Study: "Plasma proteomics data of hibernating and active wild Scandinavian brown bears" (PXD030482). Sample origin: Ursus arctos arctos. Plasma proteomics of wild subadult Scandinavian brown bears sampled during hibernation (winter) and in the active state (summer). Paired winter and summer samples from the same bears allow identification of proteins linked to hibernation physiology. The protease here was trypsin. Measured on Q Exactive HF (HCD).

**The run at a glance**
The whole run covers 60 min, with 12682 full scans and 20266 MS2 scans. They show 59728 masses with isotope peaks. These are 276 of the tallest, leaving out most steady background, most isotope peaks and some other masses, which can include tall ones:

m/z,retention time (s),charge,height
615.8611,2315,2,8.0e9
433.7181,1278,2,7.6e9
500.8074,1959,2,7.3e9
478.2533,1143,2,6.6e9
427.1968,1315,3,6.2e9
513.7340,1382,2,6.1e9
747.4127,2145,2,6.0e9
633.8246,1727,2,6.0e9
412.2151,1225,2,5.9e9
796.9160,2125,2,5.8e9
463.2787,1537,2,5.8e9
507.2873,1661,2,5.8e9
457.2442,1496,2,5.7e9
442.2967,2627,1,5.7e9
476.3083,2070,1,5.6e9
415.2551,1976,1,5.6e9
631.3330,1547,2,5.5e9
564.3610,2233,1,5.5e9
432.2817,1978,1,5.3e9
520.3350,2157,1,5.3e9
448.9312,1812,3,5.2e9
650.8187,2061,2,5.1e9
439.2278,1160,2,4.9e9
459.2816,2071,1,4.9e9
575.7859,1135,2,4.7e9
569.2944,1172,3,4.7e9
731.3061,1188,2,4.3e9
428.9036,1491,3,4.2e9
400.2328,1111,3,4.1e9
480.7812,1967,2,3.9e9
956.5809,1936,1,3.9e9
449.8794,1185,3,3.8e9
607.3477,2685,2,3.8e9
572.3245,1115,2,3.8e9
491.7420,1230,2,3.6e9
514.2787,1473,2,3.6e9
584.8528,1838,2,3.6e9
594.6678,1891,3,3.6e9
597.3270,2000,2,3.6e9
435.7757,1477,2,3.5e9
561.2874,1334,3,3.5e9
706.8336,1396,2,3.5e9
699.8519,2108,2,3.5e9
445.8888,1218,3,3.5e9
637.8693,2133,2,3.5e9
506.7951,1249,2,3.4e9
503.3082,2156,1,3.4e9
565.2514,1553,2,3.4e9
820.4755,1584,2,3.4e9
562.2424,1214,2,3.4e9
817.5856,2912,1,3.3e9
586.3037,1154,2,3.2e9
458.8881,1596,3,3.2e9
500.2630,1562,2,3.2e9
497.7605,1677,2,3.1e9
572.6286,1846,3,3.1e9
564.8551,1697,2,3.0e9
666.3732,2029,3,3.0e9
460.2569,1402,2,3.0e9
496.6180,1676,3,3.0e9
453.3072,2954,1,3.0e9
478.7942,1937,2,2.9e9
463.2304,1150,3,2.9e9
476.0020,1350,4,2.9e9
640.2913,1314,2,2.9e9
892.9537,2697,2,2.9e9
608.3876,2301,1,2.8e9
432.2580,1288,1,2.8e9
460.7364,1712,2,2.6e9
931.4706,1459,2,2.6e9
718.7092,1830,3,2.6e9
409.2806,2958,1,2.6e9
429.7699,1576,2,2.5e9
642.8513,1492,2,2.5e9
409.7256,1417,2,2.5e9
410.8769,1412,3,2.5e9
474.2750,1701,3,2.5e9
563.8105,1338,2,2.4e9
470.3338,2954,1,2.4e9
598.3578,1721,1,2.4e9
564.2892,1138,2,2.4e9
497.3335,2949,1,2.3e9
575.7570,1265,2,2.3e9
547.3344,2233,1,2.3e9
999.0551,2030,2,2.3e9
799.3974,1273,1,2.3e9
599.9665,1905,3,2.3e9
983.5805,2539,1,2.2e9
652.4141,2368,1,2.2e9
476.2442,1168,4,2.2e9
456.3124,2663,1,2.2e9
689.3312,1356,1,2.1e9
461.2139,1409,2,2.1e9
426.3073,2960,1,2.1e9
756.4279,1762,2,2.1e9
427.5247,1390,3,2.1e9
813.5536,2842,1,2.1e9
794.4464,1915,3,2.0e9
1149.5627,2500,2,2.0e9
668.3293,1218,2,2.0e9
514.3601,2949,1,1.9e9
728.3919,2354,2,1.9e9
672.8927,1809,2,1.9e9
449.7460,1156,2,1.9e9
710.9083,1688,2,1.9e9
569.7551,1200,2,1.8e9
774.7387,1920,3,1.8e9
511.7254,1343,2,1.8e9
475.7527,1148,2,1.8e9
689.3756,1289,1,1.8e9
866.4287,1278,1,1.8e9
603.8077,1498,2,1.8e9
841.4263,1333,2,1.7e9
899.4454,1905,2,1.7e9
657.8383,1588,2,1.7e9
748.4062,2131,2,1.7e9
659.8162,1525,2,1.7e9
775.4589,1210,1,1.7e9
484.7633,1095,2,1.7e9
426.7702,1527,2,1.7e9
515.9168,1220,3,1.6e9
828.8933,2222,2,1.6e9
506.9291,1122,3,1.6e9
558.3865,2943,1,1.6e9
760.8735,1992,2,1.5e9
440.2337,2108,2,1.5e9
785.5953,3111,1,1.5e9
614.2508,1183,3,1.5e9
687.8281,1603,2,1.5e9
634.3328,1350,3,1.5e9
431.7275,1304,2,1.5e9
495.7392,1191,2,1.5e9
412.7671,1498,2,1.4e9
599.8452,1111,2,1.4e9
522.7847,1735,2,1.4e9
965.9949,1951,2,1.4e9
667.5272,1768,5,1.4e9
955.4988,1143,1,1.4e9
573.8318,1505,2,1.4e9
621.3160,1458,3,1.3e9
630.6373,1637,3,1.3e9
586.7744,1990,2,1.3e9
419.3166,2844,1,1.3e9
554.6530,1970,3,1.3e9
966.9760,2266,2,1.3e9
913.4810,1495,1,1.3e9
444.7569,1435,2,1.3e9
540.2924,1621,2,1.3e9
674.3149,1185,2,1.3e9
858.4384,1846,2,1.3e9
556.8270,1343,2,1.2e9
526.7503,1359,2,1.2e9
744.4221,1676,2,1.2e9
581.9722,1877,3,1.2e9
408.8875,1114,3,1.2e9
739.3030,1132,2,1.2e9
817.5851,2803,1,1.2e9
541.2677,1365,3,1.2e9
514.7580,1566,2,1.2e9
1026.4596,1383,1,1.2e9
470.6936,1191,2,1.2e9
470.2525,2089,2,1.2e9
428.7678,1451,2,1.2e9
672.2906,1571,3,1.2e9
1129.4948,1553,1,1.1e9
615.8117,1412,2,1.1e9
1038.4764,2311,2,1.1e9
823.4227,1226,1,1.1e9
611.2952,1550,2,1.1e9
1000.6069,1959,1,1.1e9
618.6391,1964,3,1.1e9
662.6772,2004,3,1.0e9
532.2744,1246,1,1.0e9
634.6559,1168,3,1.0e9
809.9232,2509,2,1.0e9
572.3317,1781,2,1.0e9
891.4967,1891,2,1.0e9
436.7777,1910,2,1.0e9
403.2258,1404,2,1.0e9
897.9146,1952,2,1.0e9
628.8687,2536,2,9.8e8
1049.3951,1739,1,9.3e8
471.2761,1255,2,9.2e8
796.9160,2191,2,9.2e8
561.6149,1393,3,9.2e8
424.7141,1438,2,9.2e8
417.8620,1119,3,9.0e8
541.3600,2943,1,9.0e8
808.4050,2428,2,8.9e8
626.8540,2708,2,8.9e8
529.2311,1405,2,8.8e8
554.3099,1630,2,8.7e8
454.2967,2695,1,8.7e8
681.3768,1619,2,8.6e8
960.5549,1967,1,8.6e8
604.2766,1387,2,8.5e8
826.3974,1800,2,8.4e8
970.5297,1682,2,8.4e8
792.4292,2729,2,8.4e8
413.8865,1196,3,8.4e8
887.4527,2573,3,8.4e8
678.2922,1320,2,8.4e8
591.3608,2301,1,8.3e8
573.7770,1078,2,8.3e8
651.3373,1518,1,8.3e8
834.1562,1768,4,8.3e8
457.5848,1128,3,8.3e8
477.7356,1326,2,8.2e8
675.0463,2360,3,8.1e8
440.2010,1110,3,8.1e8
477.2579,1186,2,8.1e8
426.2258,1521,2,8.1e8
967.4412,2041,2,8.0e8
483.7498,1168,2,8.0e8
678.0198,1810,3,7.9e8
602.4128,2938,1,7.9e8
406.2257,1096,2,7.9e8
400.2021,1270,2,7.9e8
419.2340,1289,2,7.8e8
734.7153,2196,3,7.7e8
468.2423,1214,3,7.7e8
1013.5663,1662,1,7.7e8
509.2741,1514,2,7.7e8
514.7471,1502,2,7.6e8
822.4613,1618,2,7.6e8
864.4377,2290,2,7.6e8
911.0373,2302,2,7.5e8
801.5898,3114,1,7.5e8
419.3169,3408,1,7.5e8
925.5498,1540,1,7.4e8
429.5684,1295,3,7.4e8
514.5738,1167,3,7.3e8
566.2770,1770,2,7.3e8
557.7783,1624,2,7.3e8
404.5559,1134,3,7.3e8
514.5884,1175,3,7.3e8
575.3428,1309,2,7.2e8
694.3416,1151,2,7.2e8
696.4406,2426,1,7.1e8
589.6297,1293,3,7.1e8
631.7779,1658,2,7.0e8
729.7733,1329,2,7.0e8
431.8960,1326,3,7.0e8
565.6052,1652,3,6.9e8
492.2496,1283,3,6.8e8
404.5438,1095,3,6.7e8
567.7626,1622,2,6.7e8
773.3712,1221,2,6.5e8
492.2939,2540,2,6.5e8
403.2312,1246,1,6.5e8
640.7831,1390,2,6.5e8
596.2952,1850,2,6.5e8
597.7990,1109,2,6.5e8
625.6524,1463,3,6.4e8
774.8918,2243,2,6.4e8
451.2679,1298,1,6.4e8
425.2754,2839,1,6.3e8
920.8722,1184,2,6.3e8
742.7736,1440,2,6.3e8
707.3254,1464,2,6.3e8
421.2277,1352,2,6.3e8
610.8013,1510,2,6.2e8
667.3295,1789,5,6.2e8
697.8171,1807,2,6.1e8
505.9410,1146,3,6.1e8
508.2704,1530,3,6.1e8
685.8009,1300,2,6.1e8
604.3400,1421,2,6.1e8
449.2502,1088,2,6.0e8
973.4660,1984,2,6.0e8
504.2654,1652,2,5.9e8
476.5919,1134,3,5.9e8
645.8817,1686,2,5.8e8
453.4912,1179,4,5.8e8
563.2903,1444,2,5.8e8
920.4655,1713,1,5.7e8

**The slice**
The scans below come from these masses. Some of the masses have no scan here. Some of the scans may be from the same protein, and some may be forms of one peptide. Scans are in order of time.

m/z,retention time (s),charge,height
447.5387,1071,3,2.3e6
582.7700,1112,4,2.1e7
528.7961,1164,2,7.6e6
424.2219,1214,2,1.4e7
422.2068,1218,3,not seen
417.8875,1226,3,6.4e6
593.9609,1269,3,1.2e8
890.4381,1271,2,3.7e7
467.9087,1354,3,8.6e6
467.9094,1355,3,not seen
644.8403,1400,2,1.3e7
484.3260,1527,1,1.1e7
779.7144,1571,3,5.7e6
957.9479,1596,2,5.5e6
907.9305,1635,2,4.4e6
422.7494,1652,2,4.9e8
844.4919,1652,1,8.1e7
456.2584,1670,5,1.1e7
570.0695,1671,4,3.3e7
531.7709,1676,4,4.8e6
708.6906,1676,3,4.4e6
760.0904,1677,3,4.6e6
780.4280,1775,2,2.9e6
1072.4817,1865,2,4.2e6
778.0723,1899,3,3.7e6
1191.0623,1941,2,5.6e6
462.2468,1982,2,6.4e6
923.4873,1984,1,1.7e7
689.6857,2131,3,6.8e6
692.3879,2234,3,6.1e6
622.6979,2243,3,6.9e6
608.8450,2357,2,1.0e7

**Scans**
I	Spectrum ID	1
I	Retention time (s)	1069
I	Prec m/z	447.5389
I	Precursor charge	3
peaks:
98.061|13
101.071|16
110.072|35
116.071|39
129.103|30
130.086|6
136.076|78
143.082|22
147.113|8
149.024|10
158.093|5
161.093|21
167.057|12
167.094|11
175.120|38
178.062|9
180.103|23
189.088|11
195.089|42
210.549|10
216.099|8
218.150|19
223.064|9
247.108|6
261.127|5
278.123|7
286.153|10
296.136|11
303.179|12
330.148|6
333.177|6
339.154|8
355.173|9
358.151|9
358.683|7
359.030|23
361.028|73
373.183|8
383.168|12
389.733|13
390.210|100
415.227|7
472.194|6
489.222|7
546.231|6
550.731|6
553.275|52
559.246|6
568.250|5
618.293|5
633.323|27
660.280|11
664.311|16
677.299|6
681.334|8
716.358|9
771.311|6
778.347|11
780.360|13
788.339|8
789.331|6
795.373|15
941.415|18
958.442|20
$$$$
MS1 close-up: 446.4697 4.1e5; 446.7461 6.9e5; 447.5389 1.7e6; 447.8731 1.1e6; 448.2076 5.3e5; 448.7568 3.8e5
Fragment matches: immonium Q = 101.071; immonium H = 110.072; immonium Y = 136.076; y1-NH3+ = 158.093; a2+ = 161.093; int. GH-CO = 167.094; y1+ = 175.120; b2+ = 189.088; int. GH = 195.089; int. SQ = 216.099; int. TGH-H2O = 278.123; y2-NH3+ = 286.153; int. TGH = 296.136; y2+ = 303.179; a4+ = 355.173; int. GHY = 358.151; y3-NH3+ = 373.183; b4+ = 383.168; y3+ = 390.210; int. GHYN = 472.194; b5+ = 546.231; y4+ = 553.275; y9-NH3++ = 568.250; y10-H2O++ = 618.293; b6+ = 660.280; y5-NH3+ = 664.311; y5+ = 681.334; b7-NH3+ = 771.311; y6-NH3+ = 778.347; b7+ = 788.339; y6+ = 795.373; y7-NH3+ = 941.415; y7+ = 958.442
Potential peptides:
1. STGHYNQYSQR: 99%
Source protein: Fibronectin (FN1, A0A452SY29, Ursus maritimus)

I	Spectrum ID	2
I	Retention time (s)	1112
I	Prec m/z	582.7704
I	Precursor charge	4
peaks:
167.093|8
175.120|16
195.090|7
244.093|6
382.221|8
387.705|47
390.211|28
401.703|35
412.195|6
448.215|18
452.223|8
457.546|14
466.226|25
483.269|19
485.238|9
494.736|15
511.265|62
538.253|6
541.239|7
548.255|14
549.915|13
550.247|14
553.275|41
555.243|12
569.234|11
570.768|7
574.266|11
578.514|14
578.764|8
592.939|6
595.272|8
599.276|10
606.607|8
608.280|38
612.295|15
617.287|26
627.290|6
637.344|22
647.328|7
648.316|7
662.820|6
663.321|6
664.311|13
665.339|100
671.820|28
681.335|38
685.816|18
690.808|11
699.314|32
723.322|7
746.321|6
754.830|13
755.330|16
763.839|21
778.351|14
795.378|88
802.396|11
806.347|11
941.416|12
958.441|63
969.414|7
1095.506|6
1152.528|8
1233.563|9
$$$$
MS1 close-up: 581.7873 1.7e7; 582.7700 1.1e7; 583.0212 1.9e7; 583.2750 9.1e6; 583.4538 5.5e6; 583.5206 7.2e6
Against scan 1, the neutral mass is about 987.46 Da heavier. Recurring here: that scan's y1+, y3+, y4+, y5+, y6+ and y7+.
Fragment matches: int. GH-CO = 167.093; y1+ = 175.120; int. GH = 195.090; b4+ = 382.221; y3+ = 390.211; b8++ = 401.703; b14+++ = 457.546; b9++ = 466.226; a5+ = 483.269; b10++ = 494.736; b5+ = 511.265; b11++ = 538.253; y8++ = 548.255; b16+++ = 549.915; b16+++ M+1 = 550.247; y4+ = 553.275; y14+++ = 555.243; int. YNQY = 569.234; parent-NH3++++ = 578.514; parent-NH3++++ M+1 = 578.764; y16+++ = 606.607; b13-H2O++ = 608.280; b13++ = 617.287; y10++ = 627.290; a7+ = 637.344; b7-H2O+ = 647.328; b7-NH3+ = 648.316; y5-H2O+ = 663.321; y5-NH3+ = 664.311; b7+ = 665.339; y5+ = 681.335; b14++ = 685.816; y12-NH3++ = 690.808; y12++ = 699.314; y13-H2O++ = 754.830; y13-NH3++ = 755.330; y13++ = 763.839; y6-NH3+ = 778.351; y6+ = 795.378; b8+ = 802.396; y7-NH3+ = 941.416; y7+ = 958.441; y8+ = 1095.506; y9+ = 1152.528; b13+ = 1233.563
Potential peptides:
1. RPGAEPGHEGSTGHYNQYSQR: 99%
Source protein: Fibronectin (FN1, A0A452SY29, Ursus maritimus)

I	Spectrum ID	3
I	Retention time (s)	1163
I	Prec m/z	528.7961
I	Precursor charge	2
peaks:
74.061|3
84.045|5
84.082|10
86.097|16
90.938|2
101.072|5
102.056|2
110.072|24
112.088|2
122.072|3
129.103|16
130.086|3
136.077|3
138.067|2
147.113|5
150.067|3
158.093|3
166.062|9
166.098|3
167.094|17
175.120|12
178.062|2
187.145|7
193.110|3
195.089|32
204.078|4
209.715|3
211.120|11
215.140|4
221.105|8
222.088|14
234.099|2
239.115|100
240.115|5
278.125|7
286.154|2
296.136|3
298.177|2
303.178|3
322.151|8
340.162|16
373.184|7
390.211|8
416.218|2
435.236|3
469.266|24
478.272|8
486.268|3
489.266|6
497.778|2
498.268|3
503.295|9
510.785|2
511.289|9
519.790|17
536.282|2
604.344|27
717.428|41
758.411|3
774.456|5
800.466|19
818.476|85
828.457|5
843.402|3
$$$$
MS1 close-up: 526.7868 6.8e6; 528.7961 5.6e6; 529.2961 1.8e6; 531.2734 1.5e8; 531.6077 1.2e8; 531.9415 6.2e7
Fragment matches: a1+ = 74.061; immonium L/I = 86.097; immonium H = 110.072; immonium R-NH3 = 112.088; y1-NH3+ = 158.093; y1+ = 175.120; int. TL-CO = 187.145; a2+ = 211.120; int. TL = 215.140; b2-H2O+ = 221.105; b2+ = 239.115; y3-NH3+ = 286.154; y3+ = 303.178; b3-H2O+ = 322.151; b3+ = 340.162; y4-NH3+ = 373.184; y4+ = 390.211; b4-H2O+ = 435.236; y9-H2O++ = 469.266; y9++ = 478.272; y5-NH3+ = 486.268; y5+ = 503.295; parent-H2O++ = 519.790; b5-H2O+ = 536.282; y6+ = 604.344; y7+ = 717.428; y8-H2O+ = 800.466; y8+ = 818.476
Potential peptides:
1. THTLTISGAR: 99%
Source protein: Ig-like domain-containing protein (A0A452SXG8, Ursus maritimus)

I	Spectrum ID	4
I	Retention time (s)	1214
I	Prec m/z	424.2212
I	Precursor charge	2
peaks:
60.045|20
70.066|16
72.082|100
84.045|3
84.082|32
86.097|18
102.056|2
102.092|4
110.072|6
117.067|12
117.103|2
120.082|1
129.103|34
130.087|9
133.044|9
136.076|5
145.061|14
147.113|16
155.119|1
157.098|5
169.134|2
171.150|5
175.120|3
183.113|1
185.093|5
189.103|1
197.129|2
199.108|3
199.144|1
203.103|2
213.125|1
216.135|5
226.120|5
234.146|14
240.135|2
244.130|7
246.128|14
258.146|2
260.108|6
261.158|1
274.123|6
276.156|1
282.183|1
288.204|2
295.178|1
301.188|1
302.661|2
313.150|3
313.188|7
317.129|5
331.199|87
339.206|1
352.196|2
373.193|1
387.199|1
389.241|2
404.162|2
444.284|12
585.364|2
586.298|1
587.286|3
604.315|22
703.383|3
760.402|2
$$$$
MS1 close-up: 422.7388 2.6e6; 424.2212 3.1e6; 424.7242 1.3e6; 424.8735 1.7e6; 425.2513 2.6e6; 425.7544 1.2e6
Fragment matches: a1+ = 60.045; immonium P = 70.066; immonium V = 72.082; immonium K-NH3 = 84.082; immonium L/I = 86.097; a2+ = 117.067; y1-H2O+ = 129.103; y1-NH3+ = 130.087; immonium C(cam) = 133.044; b2+ = 145.061; y1+ = 147.113; int. GV = 157.098; int. PS = 185.093; a3+ = 216.135; b3-H2O+ = 226.120; y2+ = 234.146; b3+ = 244.130; int. C(cam)I-CO = 246.128; int. VC(cam) = 260.108; int. C(cam)I = 274.123; y5++ = 302.661; y3-H2O+ = 313.188; int. GVC(cam) = 317.129; y3+ = 331.199; y6++ = 352.196; int. VC(cam)I = 373.193; b4+ = 404.162; y4+ = 444.284; y5-NH3+ = 587.286; y5+ = 604.315; y6+ = 703.383; y7+ = 760.402
Potential peptides:
1. SGVC(cam)IPSK: 99%
Source protein: Complement factor I (CFI, A0A384BZQ7, Ursus maritimus)

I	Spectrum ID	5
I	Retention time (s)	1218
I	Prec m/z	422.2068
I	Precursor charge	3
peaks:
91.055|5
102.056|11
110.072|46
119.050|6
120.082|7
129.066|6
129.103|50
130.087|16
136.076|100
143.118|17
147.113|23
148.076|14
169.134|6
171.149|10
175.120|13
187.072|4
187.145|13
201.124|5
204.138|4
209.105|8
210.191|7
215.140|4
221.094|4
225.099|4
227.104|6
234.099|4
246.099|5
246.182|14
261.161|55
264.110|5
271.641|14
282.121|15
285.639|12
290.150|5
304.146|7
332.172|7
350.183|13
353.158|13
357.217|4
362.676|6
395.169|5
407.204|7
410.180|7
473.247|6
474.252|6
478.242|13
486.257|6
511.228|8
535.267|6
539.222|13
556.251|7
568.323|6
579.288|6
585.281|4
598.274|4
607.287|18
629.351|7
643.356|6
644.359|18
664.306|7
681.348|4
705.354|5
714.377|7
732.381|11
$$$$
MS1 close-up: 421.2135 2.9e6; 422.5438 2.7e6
Fragment matches: no assignments
Potential peptides: no reliable match

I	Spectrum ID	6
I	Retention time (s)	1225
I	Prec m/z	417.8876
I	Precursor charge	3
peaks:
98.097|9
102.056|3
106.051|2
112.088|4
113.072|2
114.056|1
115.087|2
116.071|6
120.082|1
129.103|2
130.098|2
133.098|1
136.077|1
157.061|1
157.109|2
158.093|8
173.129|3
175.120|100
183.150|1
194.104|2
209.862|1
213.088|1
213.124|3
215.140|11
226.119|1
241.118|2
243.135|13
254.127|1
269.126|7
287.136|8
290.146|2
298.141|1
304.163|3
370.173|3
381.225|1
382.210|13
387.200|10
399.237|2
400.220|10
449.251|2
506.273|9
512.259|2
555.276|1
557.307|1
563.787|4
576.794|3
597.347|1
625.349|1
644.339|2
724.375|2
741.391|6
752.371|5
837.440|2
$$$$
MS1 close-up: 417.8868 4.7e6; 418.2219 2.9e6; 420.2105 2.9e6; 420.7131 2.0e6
Fragment matches: a1+ = 102.056; immonium R-NH3 = 112.088; y1-H2O+ = 129.103; b3+ = 298.141; y8++ = 449.251; y5+ = 557.307; y7-NH3+ = 724.375; y7+ = 741.391
Potential peptides:
1. EAPGRSPQGPQK: 90%
Source protein: Sharpin (SHARPIN, A0A452SV21, Ursus americanus)

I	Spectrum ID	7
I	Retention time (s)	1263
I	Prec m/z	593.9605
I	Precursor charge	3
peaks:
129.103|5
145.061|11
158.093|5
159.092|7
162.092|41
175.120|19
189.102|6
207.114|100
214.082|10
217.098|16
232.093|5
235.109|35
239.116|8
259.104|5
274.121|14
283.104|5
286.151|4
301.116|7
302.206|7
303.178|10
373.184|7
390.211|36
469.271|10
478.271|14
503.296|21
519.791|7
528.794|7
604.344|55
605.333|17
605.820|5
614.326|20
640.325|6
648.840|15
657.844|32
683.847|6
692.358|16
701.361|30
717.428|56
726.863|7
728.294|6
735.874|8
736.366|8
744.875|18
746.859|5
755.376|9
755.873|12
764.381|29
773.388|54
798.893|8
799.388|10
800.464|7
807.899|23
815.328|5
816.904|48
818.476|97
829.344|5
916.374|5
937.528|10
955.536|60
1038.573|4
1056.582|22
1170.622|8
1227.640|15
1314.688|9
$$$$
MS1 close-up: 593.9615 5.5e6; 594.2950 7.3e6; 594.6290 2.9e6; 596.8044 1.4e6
Compared with scan 3, this peptide measures about 723.28 Da heavier. Recurring here: that scan's y1+, y3+, y4+, y5+, y6+, y7+, y8+ and y9++.
Fragment matches: int. SG = 145.061; y1-NH3+ = 158.093; y1+ = 175.120; a2+ = 207.114; int. SGS-H2O = 214.082; b2-H2O+ = 217.098; int. SGS = 232.093; b2+ = 235.109; int. TH = 239.116; int. SGN = 259.104; b3-H2O+ = 274.121; y3-NH3+ = 286.151; y3+ = 303.178; y4-NH3+ = 373.184; y4+ = 390.211; y9-H2O++ = 469.271; y9++ = 478.271; y5+ = 503.296; y10-H2O++ = 519.791; y10++ = 528.794; y6+ = 604.344; y12-NH3++ = 605.820; y12++ = 614.326; y13-H2O++ = 648.840; y13++ = 657.844; y14-H2O++ = 692.358; y14++ = 701.361; y7+ = 717.428; y15-H2O++ = 735.874; y15-NH3++ = 736.366; y15++ = 744.875; y16-H2O++ = 764.381; y16++ = 773.388; y8-H2O+ = 800.464; y17-H2O++ = 807.899; y17++ = 816.904; y8+ = 818.476; y9-H2O+ = 937.528; y9+ = 955.536; y10-H2O+ = 1038.573; y10+ = 1056.582; y11+ = 1170.622; y12+ = 1227.640; y13+ = 1314.688
Potential peptides:
1. FSGSSSGNTHTLTISGAR: 99%
Source protein: Ig-like domain-containing protein (A0A452SXG8, Ursus maritimus)

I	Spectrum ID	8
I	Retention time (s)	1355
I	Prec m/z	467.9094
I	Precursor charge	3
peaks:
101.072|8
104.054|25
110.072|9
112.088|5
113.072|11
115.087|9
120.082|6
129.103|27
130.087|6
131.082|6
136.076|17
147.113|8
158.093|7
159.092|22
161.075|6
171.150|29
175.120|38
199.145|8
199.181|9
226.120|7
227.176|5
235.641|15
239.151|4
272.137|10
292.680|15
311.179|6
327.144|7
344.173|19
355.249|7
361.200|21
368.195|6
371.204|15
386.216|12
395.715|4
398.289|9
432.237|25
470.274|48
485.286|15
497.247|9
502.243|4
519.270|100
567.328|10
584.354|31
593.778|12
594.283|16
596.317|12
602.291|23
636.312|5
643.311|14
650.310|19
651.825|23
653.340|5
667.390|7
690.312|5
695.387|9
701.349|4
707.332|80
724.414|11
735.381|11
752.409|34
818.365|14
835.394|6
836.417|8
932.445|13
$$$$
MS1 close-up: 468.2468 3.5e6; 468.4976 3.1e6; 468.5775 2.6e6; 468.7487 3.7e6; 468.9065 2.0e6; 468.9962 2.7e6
Fragment matches: immonium Q = 101.072; immonium M = 104.054; immonium R-NH3 = 112.088; y1-NH3+ = 158.093; immonium W = 159.092; a2+ = 171.150; y1+ = 175.120; b2+ = 199.145; int. PQ = 226.120; b4++ = 235.641; int. RD = 272.137; y2-NH3+ = 344.173; b3+ = 355.249; y2+ = 361.200; b7-NH3++ = 368.195; int. VRD = 371.204; y3+ = 432.237; b4+ = 470.274; int. RDPQ = 497.247; y4-NH3+ = 502.243; y4+ = 519.270; b5+ = 567.328; y10-NH3++ = 593.778; y10-NH3++ M+1 = 594.283; y10++ = 602.291; y11-NH3++ = 643.311; y5+ = 650.310; y11++ = 651.825; a6+ = 667.390; y6-NH3+ = 690.312; b6+ = 695.387; y6+ = 707.332; a7+ = 724.414; b7-NH3+ = 735.381; b7+ = 752.409; y7-NH3+ = 818.365; y7+ = 835.394; y8+ = 932.445
Potential peptides:
1. VVRDPQGMSAWR: 99%
Source protein: Glycosyl hydrolases family 22 (GH22) domain-containing protein (LOC123794798, A0A452SSC5, Ursus americanus)

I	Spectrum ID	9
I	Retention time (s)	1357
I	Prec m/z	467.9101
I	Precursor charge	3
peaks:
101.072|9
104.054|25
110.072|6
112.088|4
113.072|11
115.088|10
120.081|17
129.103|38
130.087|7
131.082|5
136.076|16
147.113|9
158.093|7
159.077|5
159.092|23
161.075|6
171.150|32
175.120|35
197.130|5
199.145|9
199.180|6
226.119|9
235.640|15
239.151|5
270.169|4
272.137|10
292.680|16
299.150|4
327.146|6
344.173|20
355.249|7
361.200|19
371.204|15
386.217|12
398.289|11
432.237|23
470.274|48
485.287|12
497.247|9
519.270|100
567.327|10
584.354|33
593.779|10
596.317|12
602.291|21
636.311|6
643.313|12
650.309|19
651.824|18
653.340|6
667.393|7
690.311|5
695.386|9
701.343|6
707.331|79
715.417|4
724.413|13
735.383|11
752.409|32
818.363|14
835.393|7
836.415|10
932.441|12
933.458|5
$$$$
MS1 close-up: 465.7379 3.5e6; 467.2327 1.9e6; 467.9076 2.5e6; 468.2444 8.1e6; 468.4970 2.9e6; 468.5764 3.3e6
Same precursor as scan 8 and at about the same time. Shared peaks include that scan's y3+, y4+, y5+, y6+, y7+, y8+, y10++ and y11++.
Fragment matches: immonium Q = 101.072; immonium M = 104.054; immonium R-NH3 = 112.088; int. SA-CO = 131.082; y1-NH3+ = 158.093; int. SA = 159.077; immonium W = 159.092; a2+ = 171.150; y1+ = 175.120; b2+ = 199.145; int. PQ = 226.119; b4++ = 235.640; int. RD = 272.137; y2-NH3+ = 344.173; b3+ = 355.249; y2+ = 361.200; int. VRD = 371.204; y3+ = 432.237; b4+ = 470.274; int. RDPQ = 497.247; y4+ = 519.270; b5+ = 567.327; y10-NH3++ = 593.779; y10++ = 602.291; y11-NH3++ = 643.313; y5+ = 650.309; y11++ = 651.824; a6+ = 667.393; y6-NH3+ = 690.311; b6+ = 695.386; y6+ = 707.331; a7+ = 724.413; b7-NH3+ = 735.383; b7+ = 752.409; y7-NH3+ = 818.363; y7+ = 835.393; y8+ = 932.441
Potential peptides:
1. VVRDPQGMSAWR: 99%
Source protein: Glycosyl hydrolases family 22 (GH22) domain-containing protein (LOC123794798, A0A452SSC5, Ursus americanus)

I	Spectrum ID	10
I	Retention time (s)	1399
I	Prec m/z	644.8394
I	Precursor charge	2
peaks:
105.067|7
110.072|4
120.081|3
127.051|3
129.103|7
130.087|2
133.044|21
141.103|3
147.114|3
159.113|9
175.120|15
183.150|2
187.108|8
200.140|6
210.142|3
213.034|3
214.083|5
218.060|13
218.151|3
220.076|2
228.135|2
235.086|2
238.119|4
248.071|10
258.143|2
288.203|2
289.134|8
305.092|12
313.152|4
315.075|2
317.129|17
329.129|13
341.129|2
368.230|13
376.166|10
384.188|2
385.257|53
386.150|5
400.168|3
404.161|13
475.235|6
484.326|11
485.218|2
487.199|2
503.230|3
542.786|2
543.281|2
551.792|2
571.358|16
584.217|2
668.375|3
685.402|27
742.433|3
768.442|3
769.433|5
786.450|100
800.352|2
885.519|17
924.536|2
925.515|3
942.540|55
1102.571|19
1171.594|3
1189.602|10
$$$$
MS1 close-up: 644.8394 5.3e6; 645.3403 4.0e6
Fragment matches: immonium C(cam) = 133.044; a2+ = 159.113; y1+ = 175.120; b2+ = 187.108; int. C(cam)G = 218.060; int. SC(cam)-CO = 220.076; int. SC(cam) = 248.071; int. GVT = 258.143; y2+ = 288.203; int. SC(cam)G = 305.092; int. C(cam)GV = 317.129; b3-H2O+ = 329.129; y3-NH3+ = 368.230; a4+ = 376.166; y3+ = 385.257; b4-H2O+ = 386.150; b4+ = 404.161; a5+ = 475.235; y4+ = 484.326; b5-H2O+ = 485.218; b5+ = 503.230; y10-H2O++ = 542.786; y10-NH3++ = 543.281; y10++ = 551.792; y5+ = 571.358; y6-NH3+ = 668.375; y6+ = 685.402; y7-H2O+ = 768.442; y7+ = 786.450; y8+ = 885.519; y9-H2O+ = 924.536; y9-NH3+ = 925.515; y9+ = 942.540; y10+ = 1102.571; y11-H2O+ = 1171.594; y11+ = 1189.602
Potential peptides:
1. VSC(cam)GVTNSVPIR: 99%
Source protein: Complement factor I (CFI, A0A384BZQ7, Ursus maritimus)

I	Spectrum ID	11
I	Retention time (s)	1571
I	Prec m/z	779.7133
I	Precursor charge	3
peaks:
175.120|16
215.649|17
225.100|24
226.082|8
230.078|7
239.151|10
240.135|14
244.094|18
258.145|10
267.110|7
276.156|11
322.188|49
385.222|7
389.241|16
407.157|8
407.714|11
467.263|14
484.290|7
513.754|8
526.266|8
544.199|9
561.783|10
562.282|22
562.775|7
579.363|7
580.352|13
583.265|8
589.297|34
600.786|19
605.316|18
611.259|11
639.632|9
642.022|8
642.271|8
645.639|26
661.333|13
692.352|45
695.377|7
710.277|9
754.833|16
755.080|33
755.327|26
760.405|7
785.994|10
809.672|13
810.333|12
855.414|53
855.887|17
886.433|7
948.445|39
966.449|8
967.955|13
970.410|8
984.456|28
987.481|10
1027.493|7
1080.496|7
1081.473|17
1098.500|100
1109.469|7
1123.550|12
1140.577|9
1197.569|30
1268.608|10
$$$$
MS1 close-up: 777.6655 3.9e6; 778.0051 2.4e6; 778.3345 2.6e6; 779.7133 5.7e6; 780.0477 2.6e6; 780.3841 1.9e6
Fragment matches: int. NE-H2O = 226.082; int. DN = 230.078; b2-H2O+ = 239.151; b2-NH3+ = 240.135; int. NE = 244.094; y2-H2O+ = 258.145; y2+ = 276.156; b3+ = 385.222; y3+ = 389.241; int. NEY = 407.157; b4-NH3+ = 467.263; b4+ = 484.290; b9-H2O++ = 526.266; b10-H2O++ = 561.783; b5-H2O+ = 579.363; b5-NH3+ = 580.352; y5+ = 605.316; y6+ = 692.352; b6-NH3+ = 695.377; y7+ = 855.414; y8-H2O+ = 966.449; y17-H2O++ = 967.955; y8+ = 984.456; y9-H2O+ = 1080.496; y9-NH3+ = 1081.473; y9+ = 1098.500; b10-NH3+ = 1123.550; b10+ = 1140.577; y10+ = 1197.569; y11+ = 1268.608
Potential peptides:
1. QKQVIDNENAVNEYSSELEK: 99%
Source protein: Fibrinogen beta chain (FGB, A0A8M1FDK5, Ursus maritimus)

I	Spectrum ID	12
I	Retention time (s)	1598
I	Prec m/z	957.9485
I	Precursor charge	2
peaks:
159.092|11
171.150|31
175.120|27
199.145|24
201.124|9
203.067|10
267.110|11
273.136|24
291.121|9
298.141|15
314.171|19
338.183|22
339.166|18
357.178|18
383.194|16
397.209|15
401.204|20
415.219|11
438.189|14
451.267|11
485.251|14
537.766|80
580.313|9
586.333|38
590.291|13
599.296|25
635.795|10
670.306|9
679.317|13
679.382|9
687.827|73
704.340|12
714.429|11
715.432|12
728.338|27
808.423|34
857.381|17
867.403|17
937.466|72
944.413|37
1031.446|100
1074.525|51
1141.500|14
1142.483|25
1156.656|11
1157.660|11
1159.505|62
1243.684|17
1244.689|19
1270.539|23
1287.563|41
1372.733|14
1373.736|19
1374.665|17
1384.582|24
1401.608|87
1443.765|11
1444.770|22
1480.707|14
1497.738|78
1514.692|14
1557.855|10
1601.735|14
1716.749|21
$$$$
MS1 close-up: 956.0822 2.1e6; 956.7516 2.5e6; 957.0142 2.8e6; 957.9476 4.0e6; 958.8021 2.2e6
Fragment matches: a2+ = 171.150; y1+ = 175.120; b2+ = 199.145; int. SL = 201.124; int. DS = 203.067; b3+ = 314.171; y2+ = 338.183; b4-H2O+ = 383.194; b4+ = 401.204; int. VDSL = 415.219; y3+ = 485.251; y4+ = 599.296; y5+ = 728.338; y6+ = 857.381; y7+ = 944.413; y8+ = 1031.446; y9-H2O+ = 1141.500; y9-NH3+ = 1142.483; y9+ = 1159.505; y10-NH3+ = 1270.539; y10+ = 1287.563; y11-NH3+ = 1384.582; y11+ = 1401.608; y12+ = 1514.692; y13+ = 1601.735; y14+ = 1716.749
Potential peptides:
1. VVDSLNQQSSEENFYR: 99%
Source protein: Cathelicidin antimicrobial peptide (A0A452SE84, Ursus americanus)

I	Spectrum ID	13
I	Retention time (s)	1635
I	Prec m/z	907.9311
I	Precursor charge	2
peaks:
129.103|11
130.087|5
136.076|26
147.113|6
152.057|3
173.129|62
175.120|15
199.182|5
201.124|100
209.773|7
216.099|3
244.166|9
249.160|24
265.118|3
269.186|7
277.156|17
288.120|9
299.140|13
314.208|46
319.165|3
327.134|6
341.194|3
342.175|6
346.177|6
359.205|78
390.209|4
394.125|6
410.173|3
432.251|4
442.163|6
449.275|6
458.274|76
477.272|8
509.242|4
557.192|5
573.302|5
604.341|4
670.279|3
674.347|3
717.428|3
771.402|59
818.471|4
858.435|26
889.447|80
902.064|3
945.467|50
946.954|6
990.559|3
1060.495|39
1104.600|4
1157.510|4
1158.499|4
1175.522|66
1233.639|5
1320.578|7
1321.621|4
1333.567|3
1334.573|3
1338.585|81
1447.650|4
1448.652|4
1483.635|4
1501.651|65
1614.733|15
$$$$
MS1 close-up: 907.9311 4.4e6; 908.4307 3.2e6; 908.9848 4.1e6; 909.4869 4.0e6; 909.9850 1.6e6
Fragment matches: immonium Y = 136.076; a2+ = 173.129; y1+ = 175.120; b2+ = 201.124; int. IY-CO = 249.160; int. IY = 277.156; int. YY-CO = 299.140; b3+ = 314.208; int. YY = 327.134; y3-H2O+ = 341.194; y3-NH3+ = 342.175; y3+ = 359.205; int. YDD = 394.125; int. YYD = 442.163; a4+ = 449.275; y4+ = 458.274; b4+ = 477.272; int. YYDD = 557.192; y5+ = 573.302; y6+ = 674.347; y7+ = 771.402; y8+ = 858.435; y9+ = 945.467; y10+ = 1060.495; y11-H2O+ = 1157.510; y11-NH3+ = 1158.499; y11+ = 1175.522; y12-H2O+ = 1320.578; y12+ = 1338.585; y13-H2O+ = 1483.635; y13+ = 1501.651; y14+ = 1614.733
Potential peptides:
1. TVIYYDDSSPTDVPSR: 99%
Source protein: Ig-like domain-containing protein (A0A452QHN0, Ursus americanus)

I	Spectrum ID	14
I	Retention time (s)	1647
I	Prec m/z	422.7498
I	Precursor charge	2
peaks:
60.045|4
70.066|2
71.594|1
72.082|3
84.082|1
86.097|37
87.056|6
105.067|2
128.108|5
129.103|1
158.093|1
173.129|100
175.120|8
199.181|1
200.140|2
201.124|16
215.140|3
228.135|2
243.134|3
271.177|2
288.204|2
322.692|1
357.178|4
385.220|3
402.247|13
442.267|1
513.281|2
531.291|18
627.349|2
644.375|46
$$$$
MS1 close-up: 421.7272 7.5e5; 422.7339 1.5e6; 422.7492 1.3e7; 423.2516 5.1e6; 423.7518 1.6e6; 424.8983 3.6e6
Fragment matches: a1+ = 60.045; immonium L/I = 86.097; immonium N = 87.056; y1-NH3+ = 158.093; a2+ = 173.129; y1+ = 175.120; int. NL-CO = 200.140; b2+ = 201.124; int. LE-CO = 215.140; int. NL = 228.135; int. LE = 243.134; y2-NH3+ = 271.177; y2+ = 288.204; y5++ = 322.692; int. LEN = 357.178; y3-NH3+ = 385.220; y3+ = 402.247; y4-H2O+ = 513.281; y4+ = 531.291; y5-NH3+ = 627.349; y5+ = 644.375
Potential peptides:
1. SILENLR: 98%
Source protein: Fibrinogen beta chain (FGB, A0A8M1FDK5, Ursus maritimus)

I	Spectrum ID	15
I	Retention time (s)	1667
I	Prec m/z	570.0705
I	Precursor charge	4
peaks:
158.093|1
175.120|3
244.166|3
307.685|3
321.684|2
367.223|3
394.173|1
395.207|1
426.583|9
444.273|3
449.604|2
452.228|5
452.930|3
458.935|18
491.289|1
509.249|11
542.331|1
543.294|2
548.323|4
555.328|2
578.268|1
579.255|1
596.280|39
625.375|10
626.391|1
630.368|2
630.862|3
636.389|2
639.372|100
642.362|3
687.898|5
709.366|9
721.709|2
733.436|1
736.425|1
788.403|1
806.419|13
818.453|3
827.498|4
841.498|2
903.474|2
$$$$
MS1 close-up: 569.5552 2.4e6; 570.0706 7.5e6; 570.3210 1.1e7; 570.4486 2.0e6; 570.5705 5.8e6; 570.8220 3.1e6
Fragment matches: y1-NH3+ = 158.093; y1+ = 175.120; b5++ = 321.684; y3+ = 395.207; b11+++ = 426.583; y4+ = 452.228; b12+++ = 458.935; b13+++ = 491.289; y5+ = 509.249; b4+ = 543.294; b9++ = 555.328; y6-H2O+ = 578.268; y6-NH3+ = 579.255; y6+ = 596.280; b11-H2O++ = 630.368; b11-NH3++ = 630.862; int. PTLRPA = 636.389; b11++ = 639.372; b5+ = 642.362; b12++ = 687.898; y7+ = 709.366; b13++ = 736.425; y8-H2O+ = 788.403; y8+ = 806.419; y16++ = 818.453; b15++ = 841.498; y9+ = 903.474
Potential peptides:
1. KREEVPTLRPAPPPISGGGYR: 99%
Source protein: Fibrinogen beta chain (FGB, A0A8M1FDK5, Ursus maritimus)

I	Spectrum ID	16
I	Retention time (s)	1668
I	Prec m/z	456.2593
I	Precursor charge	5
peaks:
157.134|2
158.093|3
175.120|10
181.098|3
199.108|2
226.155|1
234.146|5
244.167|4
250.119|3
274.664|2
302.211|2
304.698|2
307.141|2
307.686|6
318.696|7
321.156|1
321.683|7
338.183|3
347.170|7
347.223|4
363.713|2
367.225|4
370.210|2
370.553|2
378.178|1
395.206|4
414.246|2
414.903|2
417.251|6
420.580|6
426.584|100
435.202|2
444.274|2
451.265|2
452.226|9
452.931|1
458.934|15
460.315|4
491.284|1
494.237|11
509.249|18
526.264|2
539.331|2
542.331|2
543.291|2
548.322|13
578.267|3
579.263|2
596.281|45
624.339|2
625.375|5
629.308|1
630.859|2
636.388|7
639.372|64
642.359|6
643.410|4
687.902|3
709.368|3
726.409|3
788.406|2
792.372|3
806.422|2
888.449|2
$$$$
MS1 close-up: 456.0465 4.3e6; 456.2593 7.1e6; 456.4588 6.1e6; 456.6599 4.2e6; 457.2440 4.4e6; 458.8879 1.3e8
Same neutral mass as scan 15, in a different charge state and at about the same time. The peaks in common include scan 15's b13+++, y1+, y3+, y4+, y5+, y6+, y7+ and y8+.
Fragment matches: y1-NH3+ = 158.093; y1+ = 175.120; int. PT-H2O = 181.098; int. PT = 199.108; y2-NH3+ = 321.156; b5++ = 321.683; y2+ = 338.183; b6++ = 370.210; b9+++ = 370.553; y3-NH3+ = 378.178; y3+ = 395.206; b3+ = 414.246; b11+++ = 426.584; y4-NH3+ = 435.202; y4+ = 452.226; b12+++ = 458.934; b13+++ = 491.284; y5+ = 509.249; b4-NH3+ = 526.264; b4+ = 543.291; y6-H2O+ = 578.267; y6+ = 596.281; b11-NH3++ = 630.859; int. PTLRPA = 636.388; b11++ = 639.372; b5+ = 642.359; b12++ = 687.902; y7+ = 709.368; y8-H2O+ = 788.406; y8+ = 806.422
Potential peptides:
1. KREEVPTLRPAPPPISGGGYR: 90%
Source protein: Fibrinogen beta chain (FGB, A0A8M1FDK5, Ursus maritimus)

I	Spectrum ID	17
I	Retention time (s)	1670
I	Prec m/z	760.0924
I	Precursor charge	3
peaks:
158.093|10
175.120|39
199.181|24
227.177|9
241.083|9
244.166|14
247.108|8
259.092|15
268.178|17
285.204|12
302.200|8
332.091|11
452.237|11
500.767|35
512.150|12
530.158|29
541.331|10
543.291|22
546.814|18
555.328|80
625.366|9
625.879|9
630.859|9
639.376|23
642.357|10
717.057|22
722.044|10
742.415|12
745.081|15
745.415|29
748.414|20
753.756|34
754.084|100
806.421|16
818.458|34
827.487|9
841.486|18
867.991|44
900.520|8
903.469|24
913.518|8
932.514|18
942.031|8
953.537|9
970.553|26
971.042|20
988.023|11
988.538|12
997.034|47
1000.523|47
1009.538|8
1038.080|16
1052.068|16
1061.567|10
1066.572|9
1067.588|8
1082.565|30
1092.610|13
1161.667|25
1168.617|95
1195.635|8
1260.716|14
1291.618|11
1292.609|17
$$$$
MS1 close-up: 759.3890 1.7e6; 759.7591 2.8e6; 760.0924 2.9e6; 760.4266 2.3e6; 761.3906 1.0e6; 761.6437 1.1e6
Fragment matches: y1-NH3+ = 158.093; y1+ = 175.120; int. EE-H2O = 241.083; int. EE = 259.092; b2-NH3+ = 268.178; b2+ = 285.204; y9++ = 452.237; y10++ = 500.767; b4+ = 543.291; b9-NH3++ = 546.814; b9++ = 555.328; b11-NH3++ = 630.859; b11++ = 639.376; b5+ = 642.357; y20+++ = 717.057; parent-H2O+++ = 753.756; parent-NH3+++ = 754.084; y8+ = 806.421; y16++ = 818.458; b15++ = 841.486; y17++ = 867.991; y9+ = 903.469; b17++ = 913.518; y18++ = 932.514; b18++ = 942.031; b8+ = 953.537; b19++ = 970.553; y19-H2O++ = 988.023; y19++ = 997.034; y10+ = 1000.523; b20++ = 1052.068; y20-NH3++ = 1066.572; b9-NH3+ = 1092.610; y12+ = 1168.617; b11-NH3+ = 1260.716
Potential peptides:
1. KREEVPTLRPAPPPISGGGYR isolated at M+1: 99%
Source protein: Fibrinogen beta chain (FGB, A0A8M1FDK5, Ursus maritimus)

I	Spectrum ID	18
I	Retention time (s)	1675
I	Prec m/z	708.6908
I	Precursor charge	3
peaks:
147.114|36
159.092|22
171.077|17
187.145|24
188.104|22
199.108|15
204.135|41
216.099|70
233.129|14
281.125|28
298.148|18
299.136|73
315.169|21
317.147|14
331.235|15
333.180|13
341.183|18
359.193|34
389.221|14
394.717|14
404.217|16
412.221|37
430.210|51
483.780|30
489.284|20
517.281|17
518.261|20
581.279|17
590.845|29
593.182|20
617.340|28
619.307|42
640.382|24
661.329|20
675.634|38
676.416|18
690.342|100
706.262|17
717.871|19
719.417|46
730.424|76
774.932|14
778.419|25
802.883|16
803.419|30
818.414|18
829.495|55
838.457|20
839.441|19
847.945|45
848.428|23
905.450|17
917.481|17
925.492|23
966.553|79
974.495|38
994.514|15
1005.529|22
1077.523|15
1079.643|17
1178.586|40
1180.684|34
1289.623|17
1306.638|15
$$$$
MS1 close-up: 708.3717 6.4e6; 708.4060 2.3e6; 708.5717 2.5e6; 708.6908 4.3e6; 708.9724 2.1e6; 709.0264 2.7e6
Fragment matches: y1+ = 147.114; immonium W = 159.092; y2+ = 204.135; y3-H2O+ = 315.169; y3+ = 333.180; int. PYK = 389.221; y4+ = 404.217; b3+ = 430.210; int. PYKQ = 517.281; y5+ = 518.261; y12-NH3++ = 581.279; y6+ = 619.307; b11++ = 661.329; y7+ = 690.342; b12++ = 717.871; y8+ = 803.419; b6+ = 818.414; y16++ = 847.945; y17++ = 905.450; y9+ = 917.481; y10+ = 974.495; y12+ = 1178.586; y13-NH3+ = 1289.623; y13+ = 1306.638
Potential peptides:
1. KWDPYKQGFGNIATNAEGK: 99%
Source protein: Fibrinogen beta chain (FGB, A0A8M1FDK5, Ursus maritimus)

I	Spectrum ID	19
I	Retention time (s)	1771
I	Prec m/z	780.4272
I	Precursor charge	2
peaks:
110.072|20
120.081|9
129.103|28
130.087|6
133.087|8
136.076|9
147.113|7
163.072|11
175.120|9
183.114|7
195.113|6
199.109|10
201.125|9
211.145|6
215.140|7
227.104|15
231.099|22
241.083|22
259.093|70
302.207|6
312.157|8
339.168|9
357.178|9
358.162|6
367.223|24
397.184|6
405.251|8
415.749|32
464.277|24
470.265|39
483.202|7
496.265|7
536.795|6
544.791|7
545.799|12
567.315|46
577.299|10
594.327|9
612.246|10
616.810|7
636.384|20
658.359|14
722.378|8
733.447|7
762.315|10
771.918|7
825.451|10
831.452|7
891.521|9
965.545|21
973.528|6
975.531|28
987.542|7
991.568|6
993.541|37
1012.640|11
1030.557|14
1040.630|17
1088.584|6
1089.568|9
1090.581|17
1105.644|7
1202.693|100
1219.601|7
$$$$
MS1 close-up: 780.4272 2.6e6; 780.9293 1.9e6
Fragment matches: y2+ = 163.072; int. IS-H2O = 183.114; int. PP = 195.113; int. PT = 199.109; int. IS = 201.125; int. PI = 211.145; int. TL = 215.140; a2+ = 231.099; b2-H2O+ = 241.083; b2+ = 259.093; b3+ = 358.162; int. PPPI = 405.251; y5+ = 470.265; b10-H2O++ = 536.795; b10++ = 545.799; y6+ = 567.315; b11++ = 594.327; int. PTLRPA = 636.384; parent-NH3++ = 771.918; b7+ = 825.451; a9+ = 965.545; b9-H2O+ = 975.531; b9+ = 993.541; y11+ = 1105.644; y12+ = 1202.693
Potential peptides:
1. EEVPTLRPAPPPISG: 99%
Source protein: Fibrinogen beta chain (FGB, A0A8M1FDK5, Ursus maritimus)

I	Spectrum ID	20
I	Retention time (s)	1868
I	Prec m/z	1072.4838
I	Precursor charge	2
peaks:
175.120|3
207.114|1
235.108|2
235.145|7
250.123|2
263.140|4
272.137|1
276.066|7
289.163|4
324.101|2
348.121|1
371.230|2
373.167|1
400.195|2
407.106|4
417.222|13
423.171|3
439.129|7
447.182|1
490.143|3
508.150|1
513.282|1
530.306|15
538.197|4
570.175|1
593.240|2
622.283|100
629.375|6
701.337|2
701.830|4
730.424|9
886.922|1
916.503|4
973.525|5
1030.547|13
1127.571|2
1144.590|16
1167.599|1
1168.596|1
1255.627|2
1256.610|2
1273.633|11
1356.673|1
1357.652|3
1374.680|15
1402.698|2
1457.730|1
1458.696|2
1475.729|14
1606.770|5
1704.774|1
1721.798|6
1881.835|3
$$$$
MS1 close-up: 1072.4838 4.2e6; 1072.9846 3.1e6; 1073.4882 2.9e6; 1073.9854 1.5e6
Fragment matches: y1+ = 175.120; a2+ = 235.145; b2+ = 263.140; y2-NH3+ = 272.137; int. C(cam)D = 276.066; y2+ = 289.163; int. YC(cam) = 324.101; int. DMT = 348.121; y3-NH3+ = 400.195; int. C(cam)DM = 407.106; y3+ = 417.222; b3+ = 423.171; int. YC(cam)D = 439.129; y4-NH3+ = 513.282; y4+ = 530.306; b4+ = 538.197; y5+ = 629.375; y6+ = 730.424; y7+ = 916.503; y8+ = 973.525; y9+ = 1030.547; y10-NH3+ = 1127.571; y10+ = 1144.590; y11-H2O+ = 1255.627; y11-NH3+ = 1256.610; y11+ = 1273.633; y12-H2O+ = 1356.673; y12-NH3+ = 1357.652; y12+ = 1374.680; y13-H2O+ = 1457.730; y13-NH3+ = 1458.696; y13+ = 1475.729; y14+ = 1606.770; y15-NH3+ = 1704.774; y15+ = 1721.798; y16+ = 1881.835
Potential peptides:
1. VYC(cam)DMTTENGGWTVIQNR: 99%
Source protein: Fibrinogen beta chain (FGB, A0A8M1FDK5, Ursus maritimus)

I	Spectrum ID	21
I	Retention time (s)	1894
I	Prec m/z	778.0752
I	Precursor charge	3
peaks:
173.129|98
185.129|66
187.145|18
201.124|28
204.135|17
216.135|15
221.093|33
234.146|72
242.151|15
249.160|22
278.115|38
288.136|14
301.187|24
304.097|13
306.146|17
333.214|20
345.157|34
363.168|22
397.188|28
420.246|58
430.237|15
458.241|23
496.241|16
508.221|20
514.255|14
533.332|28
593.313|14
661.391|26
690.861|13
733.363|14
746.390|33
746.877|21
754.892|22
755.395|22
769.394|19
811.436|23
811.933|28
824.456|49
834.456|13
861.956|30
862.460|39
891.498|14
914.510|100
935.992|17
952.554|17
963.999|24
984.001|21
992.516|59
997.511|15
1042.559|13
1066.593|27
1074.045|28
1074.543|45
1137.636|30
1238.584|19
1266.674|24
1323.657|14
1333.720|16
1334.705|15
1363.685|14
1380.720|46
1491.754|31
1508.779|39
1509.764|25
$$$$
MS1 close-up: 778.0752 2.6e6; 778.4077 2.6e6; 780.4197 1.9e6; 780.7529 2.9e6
Fragment matches: int. LS-CO = 173.129; b2+ = 185.129; int. LS = 201.124; y2-H2O+ = 216.135; int. YG = 221.093; y2+ = 234.146; int. IQ = 242.151; int. YGG = 278.115; int. GFT-H2O = 288.136; int. GFT = 306.146; y3+ = 333.214; int. GGFT = 363.168; y4+ = 420.246; y5+ = 533.332; y6+ = 661.391; y12++ = 690.861; y13++ = 754.892; y13++ M+1 = 755.395; y14++ = 811.436; y14++ M+1 = 811.933; y7+ = 824.456; y15++ = 861.956; y15++ M+1 = 862.460; y8+ = 952.554; y17++ = 963.999; y18-NH3++ = 984.001; y18++ = 992.516; y9+ = 1066.593; y19++ = 1074.045; y19++ M+1 = 1074.543; y10+ = 1137.636; y11+ = 1266.674; y12-NH3+ = 1363.685; y12+ = 1380.720; y13-NH3+ = 1491.754; y13+ = 1508.779
Potential peptides:
1. ALYGGFTIQNEANKYQLSVSK isolated at M+1: 99%
Source protein: Fibrinogen beta chain (FGB, A0A8M1FDK5, Ursus maritimus)

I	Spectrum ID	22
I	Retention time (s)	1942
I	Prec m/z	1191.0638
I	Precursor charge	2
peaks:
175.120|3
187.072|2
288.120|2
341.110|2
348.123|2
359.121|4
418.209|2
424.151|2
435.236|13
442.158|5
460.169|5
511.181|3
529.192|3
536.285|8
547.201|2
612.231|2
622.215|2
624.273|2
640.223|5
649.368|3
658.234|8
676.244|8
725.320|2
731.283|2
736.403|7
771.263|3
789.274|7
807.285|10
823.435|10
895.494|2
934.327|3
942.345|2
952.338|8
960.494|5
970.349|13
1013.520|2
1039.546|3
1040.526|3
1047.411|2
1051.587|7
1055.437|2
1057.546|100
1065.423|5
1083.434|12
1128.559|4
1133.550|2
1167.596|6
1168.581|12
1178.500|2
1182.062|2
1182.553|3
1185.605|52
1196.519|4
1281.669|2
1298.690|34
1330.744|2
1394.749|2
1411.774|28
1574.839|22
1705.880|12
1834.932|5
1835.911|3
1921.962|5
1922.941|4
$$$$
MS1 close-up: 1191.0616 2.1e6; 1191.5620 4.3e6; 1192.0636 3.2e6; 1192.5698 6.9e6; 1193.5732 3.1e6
Fragment matches: y1+ = 175.120; int. GE = 187.072; int. GET = 288.120; b4-H2O+ = 341.110; int. SEM = 348.123; b4+ = 359.121; y3-NH3+ = 418.209; y3+ = 435.236; b5-H2O+ = 442.158; b5+ = 460.169; b6-H2O+ = 529.192; y4+ = 536.285; b6+ = 547.201; y5+ = 649.368; b7-H2O+ = 658.234; b7+ = 676.244; y6+ = 736.403; b8-H2O+ = 789.274; b8+ = 807.285; y7+ = 823.435; b9-H2O+ = 952.338; y8+ = 960.494; b9+ = 970.349; y9-NH3+ = 1040.526; a10+ = 1055.437; y9+ = 1057.546; b10-H2O+ = 1065.423; b10+ = 1083.434; y20++ = 1133.550; y10-H2O+ = 1167.596; y10-NH3+ = 1168.581; b11-H2O+ = 1178.500; parent-H2O++ = 1182.062; parent-NH3++ = 1182.553; y10+ = 1185.605; b11+ = 1196.519; y11-NH3+ = 1281.669; y11+ = 1298.690; y12-NH3+ = 1394.749; y12+ = 1411.774; y13+ = 1574.839; y14+ = 1705.880; y15+ = 1834.932; y16+ = 1921.962
Potential peptides:
1. N(deam)GGETSEMYLIQPHSSITPYR: 99%
Source protein: Fibrinogen beta chain (FGB, A0A8M1FDK5, Ursus maritimus)

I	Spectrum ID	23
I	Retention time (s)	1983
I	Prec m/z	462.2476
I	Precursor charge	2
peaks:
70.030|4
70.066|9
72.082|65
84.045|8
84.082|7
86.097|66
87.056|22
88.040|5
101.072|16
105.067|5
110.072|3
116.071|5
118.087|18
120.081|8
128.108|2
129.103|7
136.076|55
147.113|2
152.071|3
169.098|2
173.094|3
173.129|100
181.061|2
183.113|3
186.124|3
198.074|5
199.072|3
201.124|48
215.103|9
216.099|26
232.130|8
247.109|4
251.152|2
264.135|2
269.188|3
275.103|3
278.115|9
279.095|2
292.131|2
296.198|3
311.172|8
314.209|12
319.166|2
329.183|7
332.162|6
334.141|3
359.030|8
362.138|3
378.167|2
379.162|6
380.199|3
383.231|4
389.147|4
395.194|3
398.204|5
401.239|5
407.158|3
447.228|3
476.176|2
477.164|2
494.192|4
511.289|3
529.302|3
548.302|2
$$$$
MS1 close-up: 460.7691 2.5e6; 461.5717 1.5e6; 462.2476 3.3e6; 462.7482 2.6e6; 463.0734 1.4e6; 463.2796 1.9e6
Fragment matches: immonium V = 72.082; immonium Q-NH3 = 84.045; immonium L/I = 86.097; immonium N = 87.056; immonium Q = 101.072; y1+ = 118.087; immonium Y = 136.076; a2+ = 173.129; b2-H2O+ = 183.113; b2+ = 201.124; y2-NH3+ = 215.103; int. SQ = 216.099; y2+ = 232.130; int. QY-CO = 264.135; int. YN = 278.115; int. QY = 292.131; b3-H2O+ = 296.198; int. ISQ-H2O = 311.172; b3+ = 314.209; int. ISQ = 329.183; y3-NH3+ = 378.167; int. SQY = 379.162; b4-H2O+ = 383.231; y3+ = 395.194; b4+ = 401.239; b5-H2O+ = 511.289; b5+ = 529.302
Potential peptides:
1. SLISQYNV: 99%
Source protein: Complement factor I (CFI, A0A384BZQ7, Ursus maritimus)

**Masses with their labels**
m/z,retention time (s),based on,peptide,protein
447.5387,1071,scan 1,STGHYNQYSQR,FN1
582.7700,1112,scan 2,RPGAEPGHEGSTGHYNQYSQR,FN1
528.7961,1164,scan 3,THTLTISGAR,Ig-like domain-containing protein (A0A452SXG8)
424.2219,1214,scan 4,SGVC(cam)IPSK,CFI
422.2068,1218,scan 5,not assigned,-
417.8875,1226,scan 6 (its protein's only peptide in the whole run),EAPGRSPQGPQK,SHARPIN (rests on one peptide)
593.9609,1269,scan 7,FSGSSSGNTHTLTISGAR,Ig-like domain-containing protein (A0A452SXG8)
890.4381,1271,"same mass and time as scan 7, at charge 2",FSGSSSGNTHTLTISGAR,Ig-like domain-containing protein (A0A452SXG8)
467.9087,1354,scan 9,VVRDPQGMSAWR,Glycosyl hydrolases family 22 (GH22) domain-containing protein (A0A452SSC5)
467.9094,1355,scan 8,VVRDPQGMSAWR,Glycosyl hydrolases family 22 (GH22) domain-containing protein (A0A452SSC5)
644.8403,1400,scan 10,VSC(cam)GVTNSVPIR,CFI
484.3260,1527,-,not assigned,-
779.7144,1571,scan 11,QKQVIDNENAVNEYSSELEK,FGB
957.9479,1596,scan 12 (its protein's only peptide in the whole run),VVDSLNQQSSEENFYR,Cathelicidin antimicrobial peptide (A0A452SE84) (rests on one peptide)
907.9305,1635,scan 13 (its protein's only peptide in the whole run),TVIYYDDSSPTDVPSR,Ig-like domain-containing protein (A0A452QHN0) (rests on one peptide)
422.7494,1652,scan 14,SILENLR,FGB
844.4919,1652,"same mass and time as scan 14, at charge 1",SILENLR,FGB
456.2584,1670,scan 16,KREEVPTLRPAPPPISGGGYR,FGB
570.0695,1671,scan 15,KREEVPTLRPAPPPISGGGYR,FGB
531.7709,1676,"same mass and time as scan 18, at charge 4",KWDPYKQGFGNIATNAEGK,FGB
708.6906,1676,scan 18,KWDPYKQGFGNIATNAEGK,FGB
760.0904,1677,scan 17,KREEVPTLRPAPPPISGGGYR isolated at M+1,FGB
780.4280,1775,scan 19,EEVPTLRPAPPPISG,FGB
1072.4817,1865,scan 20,VYC(cam)DMTTENGGWTVIQNR,FGB
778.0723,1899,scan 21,ALYGGFTIQNEANKYQLSVSK isolated at M+1,FGB
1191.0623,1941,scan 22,N(deam)GGETSEMYLIQPHSSITPYR,FGB
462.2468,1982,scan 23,SLISQYNV,CFI
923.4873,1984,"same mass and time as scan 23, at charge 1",SLISQYNV,CFI
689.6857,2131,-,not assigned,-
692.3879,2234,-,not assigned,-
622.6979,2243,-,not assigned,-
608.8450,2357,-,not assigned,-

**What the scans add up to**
- Scans 1 and 2: 2 peptides of Fibronectin (FN1, A0A452SY29, Ursus maritimus). These scans cover residues 2426-2446 of its 2476 residues.
- Scans 3 and 7: 2 peptides of Ig-like domain-containing protein (A0A452SXG8, Ursus maritimus). These scans cover residues 80-97 of its 194 residues.
- Scans 4, 10 and 23: 3 peptides of Complement factor I (CFI, A0A384BZQ7, Ursus maritimus). These scans cover residues 314-321, 378-389 and 628-635 of its 635 residues.
- Scans 11, 14, 15, 16, 17, 18, 19, 20, 21 and 22: 8 peptides of Fibrinogen beta chain (FGB, A0A8M1FDK5, Ursus maritimus). These scans cover residues 133-153, 240-259, 281-287, 328-366, 376-394 and 435-455 of its 572 residues.